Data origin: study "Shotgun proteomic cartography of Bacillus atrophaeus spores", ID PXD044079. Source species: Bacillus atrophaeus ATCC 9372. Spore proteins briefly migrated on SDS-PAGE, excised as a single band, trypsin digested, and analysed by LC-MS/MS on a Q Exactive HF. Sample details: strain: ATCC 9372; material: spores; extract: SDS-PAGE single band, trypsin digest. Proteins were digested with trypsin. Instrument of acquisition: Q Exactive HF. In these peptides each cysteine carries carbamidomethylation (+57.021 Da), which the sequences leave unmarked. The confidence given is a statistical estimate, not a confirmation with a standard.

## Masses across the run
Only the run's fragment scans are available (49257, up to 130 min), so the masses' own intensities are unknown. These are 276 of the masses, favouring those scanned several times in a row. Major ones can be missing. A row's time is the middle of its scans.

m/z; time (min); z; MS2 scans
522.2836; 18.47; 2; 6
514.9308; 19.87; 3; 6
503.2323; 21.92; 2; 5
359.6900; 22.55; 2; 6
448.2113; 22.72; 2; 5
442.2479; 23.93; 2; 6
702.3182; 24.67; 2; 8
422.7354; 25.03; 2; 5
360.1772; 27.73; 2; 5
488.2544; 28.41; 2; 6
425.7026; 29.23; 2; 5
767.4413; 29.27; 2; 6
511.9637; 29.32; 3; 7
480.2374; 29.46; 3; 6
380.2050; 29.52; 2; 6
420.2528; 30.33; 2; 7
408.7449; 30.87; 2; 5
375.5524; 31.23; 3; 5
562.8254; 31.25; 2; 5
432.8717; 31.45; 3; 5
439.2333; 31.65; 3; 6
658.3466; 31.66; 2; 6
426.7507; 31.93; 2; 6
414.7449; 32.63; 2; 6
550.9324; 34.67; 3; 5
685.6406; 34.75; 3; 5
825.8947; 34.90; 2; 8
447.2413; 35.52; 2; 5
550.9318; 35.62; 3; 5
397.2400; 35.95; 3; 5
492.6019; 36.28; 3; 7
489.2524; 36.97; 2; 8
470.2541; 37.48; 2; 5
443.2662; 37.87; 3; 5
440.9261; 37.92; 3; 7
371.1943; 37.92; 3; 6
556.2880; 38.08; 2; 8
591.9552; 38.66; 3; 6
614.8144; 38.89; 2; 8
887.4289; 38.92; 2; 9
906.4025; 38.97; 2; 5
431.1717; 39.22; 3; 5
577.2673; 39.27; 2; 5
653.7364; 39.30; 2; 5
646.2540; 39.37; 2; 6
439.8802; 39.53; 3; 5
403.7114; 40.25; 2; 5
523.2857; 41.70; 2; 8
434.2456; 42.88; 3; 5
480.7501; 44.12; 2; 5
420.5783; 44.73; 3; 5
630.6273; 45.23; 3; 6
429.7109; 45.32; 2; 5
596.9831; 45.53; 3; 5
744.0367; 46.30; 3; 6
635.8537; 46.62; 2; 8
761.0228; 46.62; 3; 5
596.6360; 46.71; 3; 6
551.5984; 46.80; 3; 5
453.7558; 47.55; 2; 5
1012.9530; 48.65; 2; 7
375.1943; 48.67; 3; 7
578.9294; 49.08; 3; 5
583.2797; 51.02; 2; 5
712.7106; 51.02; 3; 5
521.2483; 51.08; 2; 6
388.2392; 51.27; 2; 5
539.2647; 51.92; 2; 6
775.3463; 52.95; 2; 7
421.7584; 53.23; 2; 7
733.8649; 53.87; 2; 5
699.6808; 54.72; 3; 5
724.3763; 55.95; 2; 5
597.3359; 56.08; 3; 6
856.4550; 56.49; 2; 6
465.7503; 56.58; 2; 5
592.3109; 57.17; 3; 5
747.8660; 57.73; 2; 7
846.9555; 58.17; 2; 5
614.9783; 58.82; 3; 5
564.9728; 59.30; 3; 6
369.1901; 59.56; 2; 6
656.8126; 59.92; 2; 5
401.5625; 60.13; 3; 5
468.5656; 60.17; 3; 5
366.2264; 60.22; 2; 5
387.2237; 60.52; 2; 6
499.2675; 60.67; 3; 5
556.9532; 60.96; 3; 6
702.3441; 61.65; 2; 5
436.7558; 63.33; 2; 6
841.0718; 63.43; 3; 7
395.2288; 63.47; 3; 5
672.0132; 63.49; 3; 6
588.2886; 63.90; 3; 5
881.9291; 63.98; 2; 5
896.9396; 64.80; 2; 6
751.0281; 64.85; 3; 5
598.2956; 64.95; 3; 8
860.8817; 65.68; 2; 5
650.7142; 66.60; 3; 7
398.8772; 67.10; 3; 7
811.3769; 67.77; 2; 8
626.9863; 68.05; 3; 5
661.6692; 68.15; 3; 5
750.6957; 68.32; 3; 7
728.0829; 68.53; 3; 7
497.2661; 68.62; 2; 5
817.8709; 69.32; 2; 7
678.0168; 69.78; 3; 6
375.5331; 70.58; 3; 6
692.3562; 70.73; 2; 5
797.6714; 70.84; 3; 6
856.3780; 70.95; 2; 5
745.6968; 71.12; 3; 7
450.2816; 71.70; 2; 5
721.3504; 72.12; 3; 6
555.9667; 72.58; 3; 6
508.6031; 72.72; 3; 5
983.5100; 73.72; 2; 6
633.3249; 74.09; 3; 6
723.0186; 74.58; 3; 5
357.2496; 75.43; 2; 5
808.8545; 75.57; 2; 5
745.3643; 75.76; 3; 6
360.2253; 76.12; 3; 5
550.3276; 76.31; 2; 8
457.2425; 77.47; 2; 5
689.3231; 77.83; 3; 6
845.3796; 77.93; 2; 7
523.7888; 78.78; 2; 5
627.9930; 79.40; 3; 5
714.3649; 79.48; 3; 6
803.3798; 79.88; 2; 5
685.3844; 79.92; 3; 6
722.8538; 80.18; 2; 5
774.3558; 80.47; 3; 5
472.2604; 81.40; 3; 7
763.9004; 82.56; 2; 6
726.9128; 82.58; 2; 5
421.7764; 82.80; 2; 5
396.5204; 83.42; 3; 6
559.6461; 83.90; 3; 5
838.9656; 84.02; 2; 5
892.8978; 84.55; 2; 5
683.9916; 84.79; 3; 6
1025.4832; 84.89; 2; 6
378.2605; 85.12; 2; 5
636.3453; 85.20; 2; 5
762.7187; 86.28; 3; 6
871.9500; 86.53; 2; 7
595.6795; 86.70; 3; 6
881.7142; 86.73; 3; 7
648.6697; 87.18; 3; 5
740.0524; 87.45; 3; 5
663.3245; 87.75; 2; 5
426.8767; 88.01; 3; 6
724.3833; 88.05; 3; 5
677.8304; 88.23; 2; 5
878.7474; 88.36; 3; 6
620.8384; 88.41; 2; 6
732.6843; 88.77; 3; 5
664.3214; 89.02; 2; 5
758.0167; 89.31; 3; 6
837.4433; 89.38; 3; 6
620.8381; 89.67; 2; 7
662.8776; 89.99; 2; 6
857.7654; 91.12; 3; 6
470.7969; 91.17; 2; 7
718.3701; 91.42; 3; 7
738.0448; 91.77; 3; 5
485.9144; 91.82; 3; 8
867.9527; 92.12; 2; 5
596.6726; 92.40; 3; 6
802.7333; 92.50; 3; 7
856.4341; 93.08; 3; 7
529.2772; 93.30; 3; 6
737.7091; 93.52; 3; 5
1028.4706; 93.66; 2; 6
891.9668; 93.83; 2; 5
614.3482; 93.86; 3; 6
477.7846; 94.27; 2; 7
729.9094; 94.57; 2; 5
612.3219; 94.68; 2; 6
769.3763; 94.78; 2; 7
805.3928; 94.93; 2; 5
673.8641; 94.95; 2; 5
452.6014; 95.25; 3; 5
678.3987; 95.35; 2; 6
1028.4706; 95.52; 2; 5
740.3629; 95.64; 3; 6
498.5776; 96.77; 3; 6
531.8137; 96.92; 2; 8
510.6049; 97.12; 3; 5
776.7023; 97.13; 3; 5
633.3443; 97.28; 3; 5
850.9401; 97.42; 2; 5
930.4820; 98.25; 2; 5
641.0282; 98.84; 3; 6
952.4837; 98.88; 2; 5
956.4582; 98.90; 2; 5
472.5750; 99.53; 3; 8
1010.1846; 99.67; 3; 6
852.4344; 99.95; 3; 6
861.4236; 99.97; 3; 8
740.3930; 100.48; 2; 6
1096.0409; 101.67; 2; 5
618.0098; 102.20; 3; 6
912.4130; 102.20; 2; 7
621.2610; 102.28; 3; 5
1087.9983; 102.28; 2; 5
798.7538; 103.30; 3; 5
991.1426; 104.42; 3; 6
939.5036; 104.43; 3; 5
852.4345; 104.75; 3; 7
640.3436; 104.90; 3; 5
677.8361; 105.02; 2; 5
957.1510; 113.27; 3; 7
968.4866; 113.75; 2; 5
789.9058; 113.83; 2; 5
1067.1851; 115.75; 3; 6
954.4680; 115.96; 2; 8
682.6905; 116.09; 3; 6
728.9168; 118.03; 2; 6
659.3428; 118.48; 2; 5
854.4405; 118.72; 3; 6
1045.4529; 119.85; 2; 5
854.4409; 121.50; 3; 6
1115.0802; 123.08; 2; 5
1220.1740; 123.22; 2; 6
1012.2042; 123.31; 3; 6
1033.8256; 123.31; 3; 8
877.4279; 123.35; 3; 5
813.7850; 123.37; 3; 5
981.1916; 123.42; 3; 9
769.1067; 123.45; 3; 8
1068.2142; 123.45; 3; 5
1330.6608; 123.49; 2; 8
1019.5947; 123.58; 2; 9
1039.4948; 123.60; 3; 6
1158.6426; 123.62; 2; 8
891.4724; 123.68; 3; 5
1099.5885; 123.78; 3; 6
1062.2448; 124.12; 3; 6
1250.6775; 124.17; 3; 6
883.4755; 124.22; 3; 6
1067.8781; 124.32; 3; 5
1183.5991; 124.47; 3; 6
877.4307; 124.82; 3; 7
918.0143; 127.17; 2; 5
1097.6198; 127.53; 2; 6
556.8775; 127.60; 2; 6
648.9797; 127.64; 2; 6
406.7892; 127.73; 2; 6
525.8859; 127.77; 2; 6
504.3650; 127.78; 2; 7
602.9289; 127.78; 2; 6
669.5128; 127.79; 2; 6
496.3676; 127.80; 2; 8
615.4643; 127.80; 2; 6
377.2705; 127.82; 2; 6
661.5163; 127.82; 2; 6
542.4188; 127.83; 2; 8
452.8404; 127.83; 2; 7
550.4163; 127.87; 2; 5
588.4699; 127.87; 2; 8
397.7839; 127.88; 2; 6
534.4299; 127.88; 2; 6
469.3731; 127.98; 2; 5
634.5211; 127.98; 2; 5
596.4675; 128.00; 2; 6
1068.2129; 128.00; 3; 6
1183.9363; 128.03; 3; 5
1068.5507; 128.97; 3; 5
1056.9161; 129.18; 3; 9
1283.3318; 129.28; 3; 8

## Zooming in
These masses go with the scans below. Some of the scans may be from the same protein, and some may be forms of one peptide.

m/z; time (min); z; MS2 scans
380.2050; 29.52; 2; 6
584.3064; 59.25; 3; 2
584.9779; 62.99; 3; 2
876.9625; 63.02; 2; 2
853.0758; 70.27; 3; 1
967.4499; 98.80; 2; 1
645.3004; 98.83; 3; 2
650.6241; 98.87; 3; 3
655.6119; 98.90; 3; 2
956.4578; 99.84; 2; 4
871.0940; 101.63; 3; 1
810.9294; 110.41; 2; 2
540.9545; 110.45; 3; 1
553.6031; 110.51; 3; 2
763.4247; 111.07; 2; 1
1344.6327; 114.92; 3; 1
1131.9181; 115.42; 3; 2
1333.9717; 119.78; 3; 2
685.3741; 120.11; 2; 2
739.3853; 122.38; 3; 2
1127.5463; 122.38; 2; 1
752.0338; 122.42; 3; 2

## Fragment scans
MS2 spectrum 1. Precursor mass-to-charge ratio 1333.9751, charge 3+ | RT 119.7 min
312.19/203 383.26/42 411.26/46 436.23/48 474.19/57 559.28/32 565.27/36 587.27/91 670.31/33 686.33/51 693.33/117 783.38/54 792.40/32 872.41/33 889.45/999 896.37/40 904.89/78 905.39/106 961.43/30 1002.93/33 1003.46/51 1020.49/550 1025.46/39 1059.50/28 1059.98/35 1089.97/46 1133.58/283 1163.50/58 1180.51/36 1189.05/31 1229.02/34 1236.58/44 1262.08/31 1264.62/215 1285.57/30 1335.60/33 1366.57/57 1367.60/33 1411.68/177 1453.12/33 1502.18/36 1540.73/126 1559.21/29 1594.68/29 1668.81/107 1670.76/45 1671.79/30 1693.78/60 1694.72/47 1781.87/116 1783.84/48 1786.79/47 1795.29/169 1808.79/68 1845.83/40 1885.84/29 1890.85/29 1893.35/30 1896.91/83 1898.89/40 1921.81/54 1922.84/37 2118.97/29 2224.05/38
Peak labels: y3 (436.23), y4 (565.27), y6 (693.33), y7 (792.40), y8 (889.45), y9 (1020.49), y10 (1133.58), y11 (1264.62), y12 (1411.68), y13 (1540.73), y14 (1668.81), y15 (1781.87), y16 (1896.91), y19 (2224.05), y27²⁺ (1502.18), y32²⁺ (1795.29), y34²⁺ (1893.35), b3 (312.19), b4 (411.26), b18 (1890.85), y8-NH3 (872.41), y9-NH3 (1003.46), y32-NH3²⁺ (1786.79), a4 (383.26), int PMMN (474.19), int PMMNI (587.27), int PVPMMN (670.31), int PMMNIV (686.33)
Assignment: TLPVPMMNIVNGGEHADNNVDIQEFMIMPVGAENFR (prob. 90%)
From: Enolase (eno, A0ABN3ZFQ3)

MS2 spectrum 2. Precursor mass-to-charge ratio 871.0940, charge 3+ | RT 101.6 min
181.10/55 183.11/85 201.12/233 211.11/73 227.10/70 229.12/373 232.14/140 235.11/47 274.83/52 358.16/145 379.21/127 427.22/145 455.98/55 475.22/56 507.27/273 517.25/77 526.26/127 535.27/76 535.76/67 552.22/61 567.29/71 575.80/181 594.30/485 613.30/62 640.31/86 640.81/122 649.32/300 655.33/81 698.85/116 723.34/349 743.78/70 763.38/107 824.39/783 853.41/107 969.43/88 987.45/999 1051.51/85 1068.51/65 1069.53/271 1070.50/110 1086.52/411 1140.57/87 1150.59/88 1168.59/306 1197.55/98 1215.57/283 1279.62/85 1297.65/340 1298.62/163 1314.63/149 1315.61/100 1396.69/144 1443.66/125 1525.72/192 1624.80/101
Peak labels: y2 (232.14), y3 (379.21), y5 (507.27), y6 (594.30), y7 (723.34), y8 (824.39), y9 (987.45), y10 (1086.52), y11 (1215.57), y12 (1314.63), y13 (1443.66), b2 (229.12), b10 (1069.53), b10²⁺ (535.27), b11 (1168.59), b12 (1297.65), b12²⁺ (649.32), b13 (1396.69), b13²⁺ (698.85), b14 (1525.72), b14²⁺ (763.38), b15 (1624.80), y9-H2O (969.43), y10-H2O (1068.51), y11-H2O (1197.55), b2-H2O (211.11), b8-H2O (853.41), b8-H2O²⁺ (427.22), b10-H2O (1051.51), b10-H2O²⁺ (526.26), b11-H2O (1150.59), b11-H2O²⁺ (575.80), b12-H2O (1279.62), b12-H2O²⁺ (640.31), b12-NH3²⁺ (640.81), a2 (201.12), int EVE (358.16)
Assignment: EVLDSRGNPTVEVEVYTESGAFGR (prob. 99%)
From: Enolase (eno, A0ABN3ZFQ3)

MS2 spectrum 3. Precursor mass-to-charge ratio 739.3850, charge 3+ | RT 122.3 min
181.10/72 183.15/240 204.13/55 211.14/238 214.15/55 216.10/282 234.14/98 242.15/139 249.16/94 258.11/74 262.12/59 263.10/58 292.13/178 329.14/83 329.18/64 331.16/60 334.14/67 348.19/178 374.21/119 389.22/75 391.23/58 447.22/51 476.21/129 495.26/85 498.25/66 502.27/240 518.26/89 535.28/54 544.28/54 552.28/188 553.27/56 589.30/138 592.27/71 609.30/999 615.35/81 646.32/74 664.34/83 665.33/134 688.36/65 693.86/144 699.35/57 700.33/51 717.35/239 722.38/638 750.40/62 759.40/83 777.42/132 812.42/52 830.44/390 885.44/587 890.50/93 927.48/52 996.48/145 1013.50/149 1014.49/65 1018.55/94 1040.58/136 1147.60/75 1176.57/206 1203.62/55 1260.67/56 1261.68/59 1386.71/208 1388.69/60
Peak labels: y2 (234.14), y3 (348.19), y4 (495.26), y5 (552.28), y6 (609.30), y7 (722.38), y8 (885.44), y9 (1013.50), y10 (1176.57), y12 (1386.71), y12²⁺ (693.86), y13²⁺ (750.40), b4 (329.14), b5 (476.21), b6 (589.30), b7 (717.35), b8 (830.44), b9 (927.48), b10 (1040.58), b11 (1203.62), y3-NH3 (331.16), y6-NH3 (592.27), y9-NH3 (996.48), y9-H2O²⁺ (498.25), b7-H2O (699.35), b7-NH3 (700.33), b8-H2O (812.42), int IP-CO (183.15), int IP (211.14), int LQ-CO (214.15), int LQ (242.15), int AAD (258.11), int FN (262.12), int DF (263.10), int YQ (292.13), int ADF (334.14), int PLY (374.21), int FLQ (389.22), int ADFL (447.22), int PLYQ (502.27), int PLYQY (665.33)
Assignment: AAADFLQIPLYQYLGGFNSK (prob. 99%)
From: Enolase (eno, A0ABN3ZFQ3)

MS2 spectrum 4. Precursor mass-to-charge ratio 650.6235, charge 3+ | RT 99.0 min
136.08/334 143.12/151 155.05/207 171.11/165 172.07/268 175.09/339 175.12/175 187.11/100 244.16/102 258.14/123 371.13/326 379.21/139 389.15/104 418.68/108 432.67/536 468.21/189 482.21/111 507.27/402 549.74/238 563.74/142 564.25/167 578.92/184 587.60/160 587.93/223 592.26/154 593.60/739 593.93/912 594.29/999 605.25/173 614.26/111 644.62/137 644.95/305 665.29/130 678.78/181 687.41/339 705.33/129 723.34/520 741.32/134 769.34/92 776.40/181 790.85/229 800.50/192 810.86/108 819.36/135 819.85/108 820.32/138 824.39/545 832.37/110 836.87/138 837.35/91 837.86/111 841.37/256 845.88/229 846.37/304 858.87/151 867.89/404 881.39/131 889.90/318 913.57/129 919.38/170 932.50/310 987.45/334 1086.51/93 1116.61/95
Against scan 2, this peptide measures about 661.41 Da lighter. Shared peaks include that scan's y3, y5, y6, y7, y8, y9 and y10.
Peak labels: y1 (175.12), y3 (379.21), y5 (507.27), y6 (594.29), y7 (723.34), y8 (824.39), y9 (987.45), y10 (1086.51), y13²⁺ (741.32), y14²⁺ (790.85), y15²⁺ (841.37), y16²⁺ (889.90), y16³⁺ (593.60), b2 (172.07), y7-H2O (705.33), y15-H2O²⁺ (832.37), y16-NH3²⁺ (881.39), b2-NH3 (155.05), parent-H2O³⁺ (644.62), parent-NH3³⁺ (644.95), immonium Y (136.08), y16³⁺ iso1 (593.93)
Assignment: GNPTVEVEVYTESGAFGR, carrying a calcium ion in place of two protons (+37.947 Da) at an undetermined site (prob. 90%)
From: Enolase (eno, A0ABN3ZFQ3)

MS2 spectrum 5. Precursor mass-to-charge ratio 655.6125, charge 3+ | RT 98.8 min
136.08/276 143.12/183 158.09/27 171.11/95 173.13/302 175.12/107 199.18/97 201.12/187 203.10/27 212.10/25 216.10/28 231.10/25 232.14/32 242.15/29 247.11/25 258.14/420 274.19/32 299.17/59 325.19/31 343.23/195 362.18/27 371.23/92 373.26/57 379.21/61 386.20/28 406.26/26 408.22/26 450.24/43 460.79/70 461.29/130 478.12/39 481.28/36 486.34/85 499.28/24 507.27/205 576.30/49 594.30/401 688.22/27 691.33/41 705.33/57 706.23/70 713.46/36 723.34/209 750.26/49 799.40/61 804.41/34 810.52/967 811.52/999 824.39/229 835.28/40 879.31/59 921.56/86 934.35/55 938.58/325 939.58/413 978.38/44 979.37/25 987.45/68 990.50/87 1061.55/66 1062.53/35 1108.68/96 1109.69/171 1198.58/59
Compared with scan 4, this peptide measures about 14.97 Da heavier. Shared peaks include that scan's y1, y3, y5, y6, y7, y8 and y9.
Peak labels: y1 (175.12), y2 (232.14), y3 (379.21), y4 (450.24), y5 (507.27), y6 (594.30), y7 (723.34), y8 (824.39), y9 (987.45), b7 (750.26), b8 (879.31), y1-NH3 (158.09), y7-H2O (705.33), int SGA (216.10), immonium Y (136.08)
Assignment: GNPTVEVEVYTESGAFGR plus an iron(III) ion in place of three protons (+52.911 Da), site not determined (prob. 90%)
From: Enolase (eno, A0ABN3ZFQ3)

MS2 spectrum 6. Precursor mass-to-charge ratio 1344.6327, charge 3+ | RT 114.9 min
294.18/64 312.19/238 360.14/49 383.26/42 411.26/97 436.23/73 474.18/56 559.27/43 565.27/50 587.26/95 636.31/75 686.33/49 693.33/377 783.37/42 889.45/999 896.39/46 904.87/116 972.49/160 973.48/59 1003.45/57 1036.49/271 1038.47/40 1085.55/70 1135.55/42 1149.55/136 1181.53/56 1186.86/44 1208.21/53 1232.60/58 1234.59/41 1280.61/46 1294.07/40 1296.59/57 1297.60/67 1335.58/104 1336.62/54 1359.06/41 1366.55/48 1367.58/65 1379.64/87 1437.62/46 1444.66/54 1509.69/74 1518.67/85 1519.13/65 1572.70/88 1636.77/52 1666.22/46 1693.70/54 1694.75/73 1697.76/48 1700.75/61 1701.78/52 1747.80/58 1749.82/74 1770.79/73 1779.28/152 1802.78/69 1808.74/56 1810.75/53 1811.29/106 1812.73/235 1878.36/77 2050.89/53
Against scan 1, this peptide measures about 31.97 Da heavier. The peaks in common include scan 1's b3, b4, y3, y4, y6 and y8. Moved by the same mass, divided by the ion's charge: scan 1's y11 to 1296.59, y13 to 1572.70, y14 to 1700.75, y32²⁺ to 1811.29.
Peak labels: y3 (436.23), y4 (565.27), y5 (636.31), y6 (693.33), y8 (889.45), y9 (1036.49), y10 (1149.55), y11 (1296.59), y13 (1572.70), y14 (1700.75), y32²⁺ (1811.29), b3 (312.19), b4 (411.26), y11-CH4SO (1232.60), y14-CH4SO (1636.77), y27-NH3²⁺ (1509.69), y32-NH3²⁺ (1802.78), b3-H2O (294.18), a4 (383.26), int PMM (360.14), int PMMN (474.18), int PMMNI (587.26), int PMMNIV (686.33), y11 iso1 (1297.60)
Assignment: TLPVPMMNIVNGGEHADNNVDIQEFM(+15.99)IM(+15.99)PVGAENFR (prob. 85%); or none of these (prob. 15%)
From: Enolase (eno, A0ABN3ZFQ3)

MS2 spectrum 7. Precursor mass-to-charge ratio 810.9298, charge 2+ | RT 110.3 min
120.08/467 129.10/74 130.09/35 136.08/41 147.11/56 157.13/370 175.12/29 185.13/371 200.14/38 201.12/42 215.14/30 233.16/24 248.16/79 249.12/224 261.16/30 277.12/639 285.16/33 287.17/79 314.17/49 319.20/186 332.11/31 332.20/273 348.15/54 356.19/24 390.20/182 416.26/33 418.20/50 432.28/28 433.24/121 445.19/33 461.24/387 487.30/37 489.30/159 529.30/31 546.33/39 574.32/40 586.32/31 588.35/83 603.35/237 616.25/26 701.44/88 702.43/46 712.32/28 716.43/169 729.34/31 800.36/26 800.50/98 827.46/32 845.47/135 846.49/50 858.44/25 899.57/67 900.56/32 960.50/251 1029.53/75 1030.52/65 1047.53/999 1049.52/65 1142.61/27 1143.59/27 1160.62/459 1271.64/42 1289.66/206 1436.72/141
Peak labels: y1 (147.11), y2 (248.16), y3 (319.20), y4 (432.28), y5 (489.30), y6 (603.35), y7 (716.43), y8 (845.47), y9 (960.50), y10 (1047.53), y11 (1160.62), y12 (1289.66), y13 (1436.72), b2 (185.13), b3 (332.20), b4 (461.24), b5 (574.32), y1-H2O (129.10), y1-NH3 (130.09), y6-NH3 (586.32), y8-H2O (827.46), y10-H2O (1029.53), y11-H2O (1142.61), y11-NH3 (1143.59), y12-H2O (1271.64), a2 (157.13), a4 (433.24), a5 (546.33), int IS (201.12), int IF-CO (233.16), int FE-CO (249.12), int IF (261.16), int FE (277.12), int ING (285.16), int SDE (332.11), int NGLA (356.19), int IFE (390.20), int EISD (445.19), immonium F (120.08)
Assignment: AIFEISDEINGLATK (prob. 99%)
From: Dihydrolipoamide acetyltransferase component of pyruvate dehydrogenase complex (BATR1942_05070, A0ABM5LW19)

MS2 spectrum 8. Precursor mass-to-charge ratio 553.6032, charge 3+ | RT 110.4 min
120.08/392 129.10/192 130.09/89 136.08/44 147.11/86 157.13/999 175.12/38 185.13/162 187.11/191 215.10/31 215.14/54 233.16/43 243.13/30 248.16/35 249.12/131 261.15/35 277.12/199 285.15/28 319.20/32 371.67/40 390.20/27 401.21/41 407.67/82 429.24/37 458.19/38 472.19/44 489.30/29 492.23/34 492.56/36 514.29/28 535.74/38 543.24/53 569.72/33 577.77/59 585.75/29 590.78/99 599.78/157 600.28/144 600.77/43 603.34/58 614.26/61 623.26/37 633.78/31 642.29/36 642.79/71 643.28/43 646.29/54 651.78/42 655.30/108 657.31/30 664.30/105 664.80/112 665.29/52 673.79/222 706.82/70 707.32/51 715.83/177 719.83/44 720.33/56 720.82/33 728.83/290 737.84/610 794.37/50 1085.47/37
Compared with scan 7, this peptide measures about 37.94 Da heavier. The peaks in common include that scan's b2, y1, y2, y3, y5 and y6. Shifted by that mass: scan 7's y10 to 1085.47.
Peak labels: y1 (147.11), y2 (248.16), y3 (319.20), y5 (489.30), y6 (603.34), y10 (1085.47), y10²⁺ (543.24), y11²⁺ (599.78), y12²⁺ (664.30), y13²⁺ (737.84), y13³⁺ (492.23), y14²⁺ (794.37), b2 (185.13), y1-H2O (129.10), y1-NH3 (130.09), y11-H2O²⁺ (590.78), y12-H2O²⁺ (655.30), y13-H2O²⁺ (728.83), a2 (157.13), int EI-CO (215.14), int EI (243.13), int FE-CO (249.12), int FE (277.12), int ING (285.15), int IFE (390.20), immonium F (120.08), y13³⁺ iso1 (492.56), y12²⁺ iso1 (664.80)
Assignment: AIFEISDEINGLATK + a calcium ion in place of two protons (+37.947 Da) (site open) (prob. 90%)
From: Dihydrolipoamide acetyltransferase component of pyruvate dehydrogenase complex (BATR1942_05070, A0ABM5LW19)

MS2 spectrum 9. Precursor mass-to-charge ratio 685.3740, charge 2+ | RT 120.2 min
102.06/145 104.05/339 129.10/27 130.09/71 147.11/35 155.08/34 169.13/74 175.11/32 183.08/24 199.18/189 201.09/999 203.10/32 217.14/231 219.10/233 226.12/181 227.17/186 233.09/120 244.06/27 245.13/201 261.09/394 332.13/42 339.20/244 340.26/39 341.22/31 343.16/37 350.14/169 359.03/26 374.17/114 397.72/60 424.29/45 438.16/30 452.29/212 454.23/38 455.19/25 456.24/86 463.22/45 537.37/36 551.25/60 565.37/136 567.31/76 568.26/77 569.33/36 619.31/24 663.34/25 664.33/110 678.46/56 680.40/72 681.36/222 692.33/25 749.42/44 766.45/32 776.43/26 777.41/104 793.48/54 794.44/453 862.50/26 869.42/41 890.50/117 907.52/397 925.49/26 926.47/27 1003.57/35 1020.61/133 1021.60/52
Peak labels: y2 (219.10), y3 (350.14), y4 (463.22), b2 (227.17), b3 (341.22), b4 (456.24), b6 (681.36), b7 (794.44), b8 (907.52), b9 (1020.61), y2-H2O (201.09), y3-H2O (332.13), b6-H2O (663.34), b6-NH3 (664.33), b7-H2O (776.43), b7-NH3 (777.41), b8-NH3 (890.50), b9-NH3 (1003.57), a2 (199.18), a7 (766.45), int LM-CO (217.14), int PQ (226.12), int ME-CO (233.09), int LM (245.13), int ME (261.09), int PQL (339.20), int LIL (340.26), int LND (343.16), int LME (374.17), int PQLI (452.29), int DPQL (454.23), int NDPQ (455.19), int PQLIL (565.37), immonium E (102.06), immonium M (104.05)
Assignment: LLNDPQLILMEA (prob. 99%)
From: Dihydrolipoamide acetyltransferase component of pyruvate dehydrogenase complex (BATR1942_05070, A0ABM5LW19)

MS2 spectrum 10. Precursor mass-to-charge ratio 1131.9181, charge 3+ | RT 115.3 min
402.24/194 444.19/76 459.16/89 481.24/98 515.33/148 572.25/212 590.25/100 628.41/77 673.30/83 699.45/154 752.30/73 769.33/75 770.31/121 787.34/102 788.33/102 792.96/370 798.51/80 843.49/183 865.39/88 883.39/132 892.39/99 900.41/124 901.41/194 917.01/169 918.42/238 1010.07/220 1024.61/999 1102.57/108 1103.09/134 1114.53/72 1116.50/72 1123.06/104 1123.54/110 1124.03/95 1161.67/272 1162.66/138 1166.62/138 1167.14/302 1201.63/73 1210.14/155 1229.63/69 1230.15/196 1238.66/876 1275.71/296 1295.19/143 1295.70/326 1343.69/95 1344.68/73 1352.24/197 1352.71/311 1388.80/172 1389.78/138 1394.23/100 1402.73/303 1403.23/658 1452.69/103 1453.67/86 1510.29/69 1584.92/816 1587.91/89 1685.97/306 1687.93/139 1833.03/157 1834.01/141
Peak labels: y4 (402.24), y5 (515.33), y6 (628.41), y7 (699.45), y8 (798.51), y10 (1024.61), y11 (1161.67), y12 (1275.71), y13 (1388.80), y15 (1584.92), y15²⁺ (792.96), y16 (1685.97), y16²⁺ (843.49), y17 (1833.03), y17²⁺ (917.01), y18²⁺ (1010.07), y22²⁺ (1166.62), y23²⁺ (1210.14), y24²⁺ (1238.66), y25²⁺ (1295.19), y26²⁺ (1352.24), y27²⁺ (1402.73), b6 (590.25), b9 (918.42), y23-NH3²⁺ (1201.63), y24-H2O²⁺ (1229.63), y24-NH3²⁺ (1230.15), y26-NH3²⁺ (1343.69), y27-NH3²⁺ (1394.23), b5-H2O (459.16), b6-H2O (572.25), b7-H2O (673.30), b8-H2O (787.34), b8-NH3 (788.33), b9-H2O (900.41), b9-NH3 (901.41), b12-NH3 (1116.50), y25²⁺ iso1 (1295.70), y27²⁺ iso1 (1403.23)
Assignment: GASCTITNIGSAGGQWFTPVINHPEVAILGIGR (prob. 99%)
From: Dihydrolipoamide acetyltransferase component of pyruvate dehydrogenase complex (BATR1942_05070, A0ABM5LW19)

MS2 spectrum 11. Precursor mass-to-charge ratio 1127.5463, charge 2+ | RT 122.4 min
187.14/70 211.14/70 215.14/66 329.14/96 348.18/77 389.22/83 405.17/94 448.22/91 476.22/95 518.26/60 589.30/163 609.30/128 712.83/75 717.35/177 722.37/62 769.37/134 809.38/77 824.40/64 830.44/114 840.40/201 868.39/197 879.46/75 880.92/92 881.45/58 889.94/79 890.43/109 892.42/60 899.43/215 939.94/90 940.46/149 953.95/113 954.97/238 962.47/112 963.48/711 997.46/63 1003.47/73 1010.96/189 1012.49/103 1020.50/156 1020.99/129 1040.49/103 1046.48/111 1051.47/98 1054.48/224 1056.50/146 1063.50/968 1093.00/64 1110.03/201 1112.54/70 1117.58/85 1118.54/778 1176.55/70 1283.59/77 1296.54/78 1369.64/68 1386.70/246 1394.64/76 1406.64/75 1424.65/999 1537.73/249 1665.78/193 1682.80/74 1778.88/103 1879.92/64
Peak labels: no assignments
Assignment: none found

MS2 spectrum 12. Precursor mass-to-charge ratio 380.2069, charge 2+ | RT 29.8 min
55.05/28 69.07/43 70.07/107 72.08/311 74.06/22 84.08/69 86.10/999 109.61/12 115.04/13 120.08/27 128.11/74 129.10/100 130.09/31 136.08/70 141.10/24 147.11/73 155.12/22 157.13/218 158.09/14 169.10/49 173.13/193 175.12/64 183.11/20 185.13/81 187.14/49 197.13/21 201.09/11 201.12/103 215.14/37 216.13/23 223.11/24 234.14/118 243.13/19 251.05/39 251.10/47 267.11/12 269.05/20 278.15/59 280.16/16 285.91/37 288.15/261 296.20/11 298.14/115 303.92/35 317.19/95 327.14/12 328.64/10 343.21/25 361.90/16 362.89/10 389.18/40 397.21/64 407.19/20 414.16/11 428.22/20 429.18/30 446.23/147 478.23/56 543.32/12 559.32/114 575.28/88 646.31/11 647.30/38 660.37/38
Peak labels: y1 (147.11), y2 (278.15), y3 (407.19), y4 (478.23), y5 (575.28), y5²⁺ (288.15), y6 (646.31), b2 (185.13), y1-H2O (129.10), y1-NH3 (130.09), y3-H2O (389.18), a2 (157.13), int AP-CO (141.10), int AP (169.10), int AE (201.09), int PAE (298.14), int PAEM (429.18), immonium P (70.07), immonium K-NH3 (84.08), immonium L/I (86.10)
Assignment: LAPAEMK (prob. 99%)
From: Dihydrolipoamide acetyltransferase component of pyruvate dehydrogenase complex (BATR1942_05070, A0ABM5LW19)
Further peaks fit a co-eluting peptide: VTIEAAR/2 at m/z 380.22, with y1 (175.12), b2 (201.12), y3 (317.19), y4 (446.23), y5 (559.32), y6 (660.37)

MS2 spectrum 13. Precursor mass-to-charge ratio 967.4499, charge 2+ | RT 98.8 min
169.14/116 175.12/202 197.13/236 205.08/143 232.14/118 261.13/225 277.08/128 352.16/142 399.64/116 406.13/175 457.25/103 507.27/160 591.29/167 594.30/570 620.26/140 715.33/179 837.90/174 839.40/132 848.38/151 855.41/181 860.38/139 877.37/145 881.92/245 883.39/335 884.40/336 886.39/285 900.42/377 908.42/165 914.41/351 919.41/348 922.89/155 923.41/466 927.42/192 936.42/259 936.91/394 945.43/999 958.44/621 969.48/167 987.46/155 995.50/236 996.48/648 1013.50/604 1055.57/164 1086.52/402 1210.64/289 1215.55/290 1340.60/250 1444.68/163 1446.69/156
Relative to scan 4, the neutral mass is about 15.96 Da lighter. The peaks in common include that scan's y1, y5, y6, y9 and y10. Moved by the same mass, divided by the ion's charge: that scan's y16²⁺ to 881.92.
Peak labels: y1 (175.12), y2 (232.14), y5 (507.27), y6 (594.30), y9 (987.46), y10 (1086.52), y11 (1215.55), y16²⁺ (881.92), b6 (620.26), b8 (848.38), b12 (1340.60), b4-H2O (352.16), parent-H2O²⁺ (958.44)
Assignment: GNPTVEVEVYTESGAFGR and a sodium ion in place of a proton (+21.982 Da), position not fixed by the fragments (prob. 90%)
From: Enolase (eno, A0ABN3ZFQ3)

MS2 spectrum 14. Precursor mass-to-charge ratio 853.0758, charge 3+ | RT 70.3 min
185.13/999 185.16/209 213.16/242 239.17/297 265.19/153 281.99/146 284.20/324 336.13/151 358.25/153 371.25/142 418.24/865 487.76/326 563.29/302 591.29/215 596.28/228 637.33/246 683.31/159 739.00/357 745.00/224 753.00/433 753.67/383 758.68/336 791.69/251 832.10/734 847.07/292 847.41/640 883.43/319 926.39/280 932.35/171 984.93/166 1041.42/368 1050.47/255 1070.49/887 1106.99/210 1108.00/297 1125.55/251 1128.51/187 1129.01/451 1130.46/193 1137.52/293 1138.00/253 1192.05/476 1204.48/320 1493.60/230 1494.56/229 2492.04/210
Peak labels: y3 (418.24), y8²⁺ (487.76), y11²⁺ (637.33), y21²⁺ (1137.52), y21³⁺ (758.68), b2 (185.13), b3 (284.20), b21²⁺ (1070.49), b23²⁺ (1192.05), y21-H2O²⁺ (1128.51), y21-NH3²⁺ (1129.01), b22-H2O²⁺ (1125.55), parent-H2O³⁺ (847.07), parent-NH3³⁺ (847.41), int LV-CO (185.16), int LV (213.16)
Assignment: ALVPSGASTGEYEAVELRDGDKDR + a sodium ion in place of a proton (+21.982 Da) (site open) (prob. 40%); or none of these (prob. 60%)
From: Enolase (eno, A0ABN3ZFQ3), if the peptide is right

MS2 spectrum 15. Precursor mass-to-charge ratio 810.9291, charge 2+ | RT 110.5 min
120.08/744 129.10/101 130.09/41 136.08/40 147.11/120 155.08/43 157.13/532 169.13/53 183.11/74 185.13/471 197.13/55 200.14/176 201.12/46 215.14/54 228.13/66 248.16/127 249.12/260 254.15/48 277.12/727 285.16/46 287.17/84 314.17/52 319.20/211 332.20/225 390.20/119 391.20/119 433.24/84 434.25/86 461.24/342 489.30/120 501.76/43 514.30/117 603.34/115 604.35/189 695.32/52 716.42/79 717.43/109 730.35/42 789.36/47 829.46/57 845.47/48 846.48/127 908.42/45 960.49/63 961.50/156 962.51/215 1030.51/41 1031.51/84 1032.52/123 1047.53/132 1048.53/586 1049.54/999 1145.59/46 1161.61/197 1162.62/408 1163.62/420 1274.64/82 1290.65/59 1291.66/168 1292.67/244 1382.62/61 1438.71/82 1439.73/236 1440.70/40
Same precursor as scan 7 and at about the same time. Shared peaks include scan 7's y2, y3, y5, y6, y7, y8, y9 and y10.
Peak labels: y1 (147.11), y2 (248.16), y3 (319.20), y5 (489.30), y6 (603.34), y7 (716.42), y8 (845.47), y9 (960.49), y10 (1047.53), b2 (185.13), b3 (332.20), b4 (461.24), y1-H2O (129.10), y1-NH3 (130.09), y10-NH3 (1030.51), a2 (157.13), a4 (433.24), int ING (285.16), int IFE (390.20), immonium F (120.08)
Assignment: AIFEISDEINGLATK (prob. 99%)
From: Dihydrolipoamide acetyltransferase component of pyruvate dehydrogenase complex (BATR1942_05070, A0ABM5LW19)

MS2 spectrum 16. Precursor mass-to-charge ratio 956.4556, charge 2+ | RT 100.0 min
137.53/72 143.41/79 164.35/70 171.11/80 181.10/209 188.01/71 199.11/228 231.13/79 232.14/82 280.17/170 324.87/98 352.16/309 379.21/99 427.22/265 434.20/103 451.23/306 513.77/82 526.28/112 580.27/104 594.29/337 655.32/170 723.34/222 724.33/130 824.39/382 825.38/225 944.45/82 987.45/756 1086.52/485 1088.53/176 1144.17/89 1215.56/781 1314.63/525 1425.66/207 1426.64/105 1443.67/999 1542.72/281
Relative to scan 13, the neutral mass is about 21.99 Da lighter. Recurring here: scan 13's y2, y6, y9, y10 and y11.
Peak labels: y2 (232.14), y3 (379.21), y6 (594.29), y7 (723.34), y8 (824.39), y9 (987.45), y10 (1086.52), y11 (1215.56), y12 (1314.63), y13 (1443.67), y14 (1542.72), b10 (1088.53), y13-H2O (1425.66), y13-NH3 (1426.64), b4-H2O (352.16), b5-H2O (451.23), b6-H2O (580.27), int PT-CO (171.11), int PT-H2O (181.10), int PT (199.11), int PTVE (427.22), int PTVEV (526.28)
Assignment: GNPTVEVEVYTESGAFGR (prob. 99%)
From: Enolase (eno, A0ABN3ZFQ3)

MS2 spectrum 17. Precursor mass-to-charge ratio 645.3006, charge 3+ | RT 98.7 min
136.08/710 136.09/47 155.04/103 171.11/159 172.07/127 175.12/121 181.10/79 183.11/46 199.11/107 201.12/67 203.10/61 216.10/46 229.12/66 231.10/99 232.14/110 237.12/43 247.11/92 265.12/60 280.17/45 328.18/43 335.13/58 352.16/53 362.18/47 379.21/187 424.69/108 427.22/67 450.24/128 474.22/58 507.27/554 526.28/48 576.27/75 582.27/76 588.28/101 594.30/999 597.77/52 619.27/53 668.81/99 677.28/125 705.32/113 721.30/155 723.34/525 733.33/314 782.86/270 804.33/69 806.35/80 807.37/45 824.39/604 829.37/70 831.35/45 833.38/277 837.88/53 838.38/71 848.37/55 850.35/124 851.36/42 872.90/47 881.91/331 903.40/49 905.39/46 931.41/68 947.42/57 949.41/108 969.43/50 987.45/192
The same neutral mass as scan 13, in a different charge state and at about the same time. A modification may sit on another residue here, which would move the fragments between the two sites. The peaks in common include scan 13's b8, y1, y2, y5, y6, y9 and y16²⁺.
Peak labels: y1 (175.12), y2 (232.14), y3 (379.21), y4 (450.24), y5 (507.27), y6 (594.30), y7 (723.34), y8 (824.39), y9 (987.45), y11²⁺ (619.27), y12²⁺ (668.81), y13²⁺ (733.33), y14²⁺ (782.86), y15²⁺ (833.38), y16²⁺ (881.91), y16³⁺ (588.28), b2 (172.07), b8 (848.37), y3-NH3 (362.18), y7-H2O (705.32), y9-H2O (969.43), y16-H2O²⁺ (872.90), b2-NH3 (155.04), b4-H2O (352.16), b8-NH3 (831.35), int PT-CO (171.11), int PT-H2O (181.10), int TV-H2O (183.11), int PT (199.11), int TV (201.12), int TE-CO (203.10), int SGA (216.10), int VE (229.12), int TE (231.10), int YT-CO (237.12), int YT-H2O (247.11), int YT (265.12), int VEV (328.18), int PTVE (427.22), immonium Y (136.08)
Assignment: GNPTVEVEVYTESGAFGR + a sodium ion in place of a proton (+21.982 Da) (site open) (prob. 90%)
From: Enolase (eno, A0ABN3ZFQ3)

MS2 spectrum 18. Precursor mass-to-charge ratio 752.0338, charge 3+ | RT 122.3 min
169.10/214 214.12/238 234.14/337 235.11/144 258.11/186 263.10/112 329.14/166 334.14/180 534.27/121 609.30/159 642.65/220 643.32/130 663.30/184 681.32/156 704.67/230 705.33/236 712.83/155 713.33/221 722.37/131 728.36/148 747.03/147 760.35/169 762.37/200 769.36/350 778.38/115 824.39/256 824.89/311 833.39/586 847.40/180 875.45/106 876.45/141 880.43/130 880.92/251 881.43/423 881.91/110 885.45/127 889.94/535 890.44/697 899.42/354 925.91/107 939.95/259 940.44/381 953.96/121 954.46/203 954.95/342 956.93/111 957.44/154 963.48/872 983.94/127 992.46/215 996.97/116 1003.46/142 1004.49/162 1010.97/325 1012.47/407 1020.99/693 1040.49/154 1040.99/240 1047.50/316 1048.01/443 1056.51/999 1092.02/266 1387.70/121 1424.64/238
Peak labels: no assignments
Assignment: none found

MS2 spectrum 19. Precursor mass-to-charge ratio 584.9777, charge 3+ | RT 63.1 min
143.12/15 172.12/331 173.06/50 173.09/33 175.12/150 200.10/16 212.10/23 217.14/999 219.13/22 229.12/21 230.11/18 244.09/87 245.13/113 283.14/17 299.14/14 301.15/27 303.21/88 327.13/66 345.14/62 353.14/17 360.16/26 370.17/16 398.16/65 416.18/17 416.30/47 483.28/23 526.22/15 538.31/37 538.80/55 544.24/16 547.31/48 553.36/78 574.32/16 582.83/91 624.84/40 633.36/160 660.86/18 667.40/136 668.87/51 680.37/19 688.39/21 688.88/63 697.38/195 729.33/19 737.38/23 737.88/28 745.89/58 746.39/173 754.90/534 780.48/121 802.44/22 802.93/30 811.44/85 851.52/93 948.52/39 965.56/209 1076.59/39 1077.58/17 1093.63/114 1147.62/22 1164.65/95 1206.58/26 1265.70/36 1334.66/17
Peak labels: y1 (175.12), y2 (303.21), y3 (416.30), y4 (553.36), y5 (667.40), y6 (780.48), y7 (851.52), y8 (965.56), y8²⁺ (483.28), y9 (1093.63), y9²⁺ (547.31), y10 (1164.65), y10²⁺ (582.83), y11 (1265.70), y11²⁺ (633.36), y12²⁺ (668.87), y13²⁺ (697.38), y14²⁺ (754.90), y15²⁺ (811.44), b2 (245.13), b3 (360.16), y9-NH3 (1076.59), y9-NH3²⁺ (538.80), y10-NH3 (1147.62), y10-NH3²⁺ (574.32), y11-NH3²⁺ (624.84), y13-H2O²⁺ (688.39), y13-NH3²⁺ (688.88), y14-H2O²⁺ (745.89), y14-NH3²⁺ (746.39), y15-H2O²⁺ (802.44), y15-NH3²⁺ (802.93), a2 (217.14), int DG (173.06), int AT (173.09), int AQ (200.10), int GAT-H2O (212.10), int ID (229.12), int GAT (230.11), int DGA (244.09), int TAQ-H2O (283.14), int TAQ (301.15), int DGAT (345.14)
Assignment: MIDGATAQNALNHIKR (prob. 99%)
From: Dihydrolipoamide acetyltransferase component of pyruvate dehydrogenase complex (BATR1942_05070, A0ABM5LW19)

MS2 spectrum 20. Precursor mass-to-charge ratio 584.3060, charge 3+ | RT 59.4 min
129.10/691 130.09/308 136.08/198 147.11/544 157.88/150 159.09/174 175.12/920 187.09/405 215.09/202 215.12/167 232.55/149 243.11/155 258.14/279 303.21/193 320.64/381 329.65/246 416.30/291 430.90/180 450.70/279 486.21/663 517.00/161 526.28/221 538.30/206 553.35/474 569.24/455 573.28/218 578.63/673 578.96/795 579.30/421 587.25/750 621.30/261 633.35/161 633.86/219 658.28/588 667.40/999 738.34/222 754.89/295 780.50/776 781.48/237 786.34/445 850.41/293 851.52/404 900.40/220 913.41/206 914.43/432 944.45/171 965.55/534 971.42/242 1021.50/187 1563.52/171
Compared with scan 19, the neutral mass is about 2.02 Da lighter. Recurring here: that scan's y2, y3, y4, y5, y6, y7, y8 and y11²⁺.
Peak labels: y1 (175.12), y2 (303.21), y3 (416.30), y4 (553.35), y5 (667.40), y6 (780.50), y7 (851.52), y8 (965.55), y11²⁺ (633.35), b5 (486.21), b6 (587.25), b7 (658.28), b8 (786.34), b9 (900.40), b10 (971.42), b6-H2O (569.24), parent-NH3³⁺ (578.63), int QN (243.11), y11²⁺ iso1 (633.86)
Assignment: M(+15.99)ID(-18.01)GATAQNALNHIKR (prob. 50%); or none of these (prob. 50%)
From: Dihydrolipoamide acetyltransferase component of pyruvate dehydrogenase complex (BATR1942_05070, A0ABM5LW19), if the peptide is right

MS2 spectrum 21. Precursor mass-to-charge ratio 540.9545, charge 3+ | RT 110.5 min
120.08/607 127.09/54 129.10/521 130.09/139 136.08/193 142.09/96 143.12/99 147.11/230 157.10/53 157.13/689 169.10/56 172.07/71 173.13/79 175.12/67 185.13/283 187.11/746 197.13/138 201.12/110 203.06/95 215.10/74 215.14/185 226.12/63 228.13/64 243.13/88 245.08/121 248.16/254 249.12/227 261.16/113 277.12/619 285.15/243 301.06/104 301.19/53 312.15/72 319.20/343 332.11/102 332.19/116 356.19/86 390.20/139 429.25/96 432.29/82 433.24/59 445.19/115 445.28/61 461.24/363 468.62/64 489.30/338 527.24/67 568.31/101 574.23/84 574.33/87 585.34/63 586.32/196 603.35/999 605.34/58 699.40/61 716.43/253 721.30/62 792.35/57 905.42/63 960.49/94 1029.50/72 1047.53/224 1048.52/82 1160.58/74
The same neutral mass as scan 15, in a different charge state and at about the same time. The peaks in common include that scan's y1, y2, y3, y5, y6, y7, y9 and y10.
Peak labels: y1 (147.11), y2 (248.16), y3 (319.20), y4 (432.29), y5 (489.30), y6 (603.35), y7 (716.43), y9 (960.49), y10 (1047.53), b2 (185.13), b3 (332.19), b4 (461.24), b5 (574.33), b8 (905.42), y1-H2O (129.10), y1-NH3 (130.09), y3-H2O (301.19), y6-H2O (585.34), y6-NH3 (586.32), y7-NH3 (699.40), y10-H2O (1029.50), a2 (157.13), a4 (433.24), int NG (172.07), int IS-CO (173.13), int IS (201.12), int SD (203.06), int EI-CO (215.14), int IN (228.13), int EI (243.13), int DE (245.08), int FE-CO (249.12), int IF (261.16), int FE (277.12), int ING (285.15), int SDE (332.11), int NGLA (356.19), int IFE (390.20), int EISD (445.19), immonium F (120.08)
Assignment: AIFEISDEINGLATK (prob. 99%)
From: Dihydrolipoamide acetyltransferase component of pyruvate dehydrogenase complex (BATR1942_05070, A0ABM5LW19)

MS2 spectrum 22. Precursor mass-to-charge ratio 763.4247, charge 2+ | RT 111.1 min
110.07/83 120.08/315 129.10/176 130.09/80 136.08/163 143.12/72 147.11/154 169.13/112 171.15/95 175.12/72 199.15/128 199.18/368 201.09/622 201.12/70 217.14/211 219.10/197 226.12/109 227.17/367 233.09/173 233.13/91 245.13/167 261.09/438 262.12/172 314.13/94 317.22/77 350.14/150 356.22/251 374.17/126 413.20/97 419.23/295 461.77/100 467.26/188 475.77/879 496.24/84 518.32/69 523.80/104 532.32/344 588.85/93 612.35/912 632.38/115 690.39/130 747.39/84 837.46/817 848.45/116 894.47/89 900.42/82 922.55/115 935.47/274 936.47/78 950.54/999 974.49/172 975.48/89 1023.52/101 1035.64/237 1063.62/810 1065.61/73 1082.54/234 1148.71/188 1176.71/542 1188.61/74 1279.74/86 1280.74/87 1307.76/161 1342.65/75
Relative to scan 9, the neutral mass is about 156.10 Da heavier. Recurring here: that scan's y2 and y3. Moved by the same mass: that scan's b4 to 612.35 (b5 here), b6 to 837.46 (b7 here), b7 to 950.54 (b8 here), b8 to 1063.62 (b9 here), b9 to 1176.71 (b10 here).
Peak labels: y2 (219.10), y3 (350.14), b5 (612.35), b7 (837.46), b7²⁺ (419.23), b8 (950.54), b8²⁺ (475.77), b9 (1063.62), b9²⁺ (532.32), b10 (1176.71), b10²⁺ (588.85), b11 (1307.76), y2-H2O (201.09), b8-NH3²⁺ (467.26), b9-NH3²⁺ (523.80), a8 (922.55), a9 (1035.64), a10 (1148.71), int LL-CO (199.18), int LM-CO (217.14), int PQ (226.12), int LL (227.17), int ME-CO (233.09), int LM (245.13), int ME (261.09), int LME (374.17)
Assignment: RLLNDPQLILMEA (prob. 99%)
From: Dihydrolipoamide acetyltransferase component of pyruvate dehydrogenase complex (BATR1942_05070, A0ABM5LW19)

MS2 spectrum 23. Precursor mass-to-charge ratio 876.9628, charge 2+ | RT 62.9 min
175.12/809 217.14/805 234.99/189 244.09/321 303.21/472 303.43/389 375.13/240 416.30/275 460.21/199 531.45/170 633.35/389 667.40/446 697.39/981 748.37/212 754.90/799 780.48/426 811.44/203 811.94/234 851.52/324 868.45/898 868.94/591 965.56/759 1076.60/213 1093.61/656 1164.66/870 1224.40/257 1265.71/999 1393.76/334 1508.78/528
Same neutral mass as scan 19, in a different charge state and at about the same time. The peaks in common include scan 19's y8, y9, y10, y11, y11²⁺, y13²⁺, y14²⁺ and y15²⁺.
Peak labels: y1 (175.12), y2 (303.21), y3 (416.30), y5 (667.40), y6 (780.48), y7 (851.52), y8 (965.56), y9 (1093.61), y10 (1164.66), y11 (1265.71), y11²⁺ (633.35), y13 (1393.76), y13²⁺ (697.39), y14 (1508.78), y14²⁺ (754.90), y15²⁺ (811.44), y9-NH3 (1076.60), a2 (217.14), parent-NH3²⁺ (868.45), int DGA (244.09), y15²⁺ iso1 (811.94)
Assignment: MIDGATAQNALNHIKR (prob. 99%)
From: Dihydrolipoamide acetyltransferase component of pyruvate dehydrogenase complex (BATR1942_05070, A0ABM5LW19)

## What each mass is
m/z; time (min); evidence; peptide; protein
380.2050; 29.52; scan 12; LAPAEMK; Dihydrolipoamide acetyltransferase component of pyruvate dehydrogenase complex (A0ABM5LW19)
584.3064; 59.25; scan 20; M(+15.99)ID(-18.01)GATAQNALNHIKR (uncertain); Dihydrolipoamide acetyltransferase component of pyruvate dehydrogenase complex (A0ABM5LW19), if the peptide is right
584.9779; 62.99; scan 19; MIDGATAQNALNHIKR; Dihydrolipoamide acetyltransferase component of pyruvate dehydrogenase complex (A0ABM5LW19)
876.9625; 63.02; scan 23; MIDGATAQNALNHIKR; Dihydrolipoamide acetyltransferase component of pyruvate dehydrogenase complex (A0ABM5LW19)
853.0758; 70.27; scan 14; ALVPSGASTGEYEAVELRDGDKDR with a sodium ion in place of a proton (+21.982 Da); the site is not settled (only a guess); eno, if the peptide is right
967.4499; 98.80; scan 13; GNPTVEVEVYTESGAFGR plus a sodium ion in place of a proton (+21.982 Da), site not determined; eno
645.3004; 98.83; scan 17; GNPTVEVEVYTESGAFGR and a sodium ion in place of a proton (+21.982 Da), position not fixed by the fragments; eno
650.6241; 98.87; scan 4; GNPTVEVEVYTESGAFGR plus a calcium ion in place of two protons (+37.947 Da), site not determined; eno
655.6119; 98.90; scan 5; GNPTVEVEVYTESGAFGR + an iron(III) ion in place of three protons (+52.911 Da) (site open); eno
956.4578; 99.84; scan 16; GNPTVEVEVYTESGAFGR; eno
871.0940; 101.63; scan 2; EVLDSRGNPTVEVEVYTESGAFGR; eno
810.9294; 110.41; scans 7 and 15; AIFEISDEINGLATK; Dihydrolipoamide acetyltransferase component of pyruvate dehydrogenase complex (A0ABM5LW19)
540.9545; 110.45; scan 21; AIFEISDEINGLATK; Dihydrolipoamide acetyltransferase component of pyruvate dehydrogenase complex (A0ABM5LW19)
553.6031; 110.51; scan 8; AIFEISDEINGLATK plus a calcium ion in place of two protons (+37.947 Da), site not determined; Dihydrolipoamide acetyltransferase component of pyruvate dehydrogenase complex (A0ABM5LW19)
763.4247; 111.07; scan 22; RLLNDPQLILMEA; Dihydrolipoamide acetyltransferase component of pyruvate dehydrogenase complex (A0ABM5LW19)
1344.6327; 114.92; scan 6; TLPVPMMNIVNGGEHADNNVDIQEFM(+15.99)IM(+15.99)PVGAENFR; eno
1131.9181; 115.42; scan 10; GASCTITNIGSAGGQWFTPVINHPEVAILGIGR; Dihydrolipoamide acetyltransferase component of pyruvate dehydrogenase complex (A0ABM5LW19)
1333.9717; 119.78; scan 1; TLPVPMMNIVNGGEHADNNVDIQEFMIMPVGAENFR; eno
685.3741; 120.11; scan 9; LLNDPQLILMEA; Dihydrolipoamide acetyltransferase component of pyruvate dehydrogenase complex (A0ABM5LW19)
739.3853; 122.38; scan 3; AAADFLQIPLYQYLGGFNSK; eno
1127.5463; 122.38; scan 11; no label; -
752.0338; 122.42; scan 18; no label; -

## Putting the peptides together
- Scans 1, 2, 3, 4, 5, 6, 13, 16 and 17: 4 peptides of Enolase (eno, A0ABN3ZFQ3). These scans cover residues 11-34 and 121-176 of its 430 residues. Scan 14 may belong here too.
- Scans 7, 8, 9, 10, 12, 15, 19, 21, 22 and 23: 6 peptides of Dihydrolipoamide acetyltransferase component of pyruvate dehydrogenase complex (BATR1942_05070, A0ABM5LW19). These scans cover residues 330-344, 350-389 and 417-444 of its 444 residues. Scan 20 may belong here too.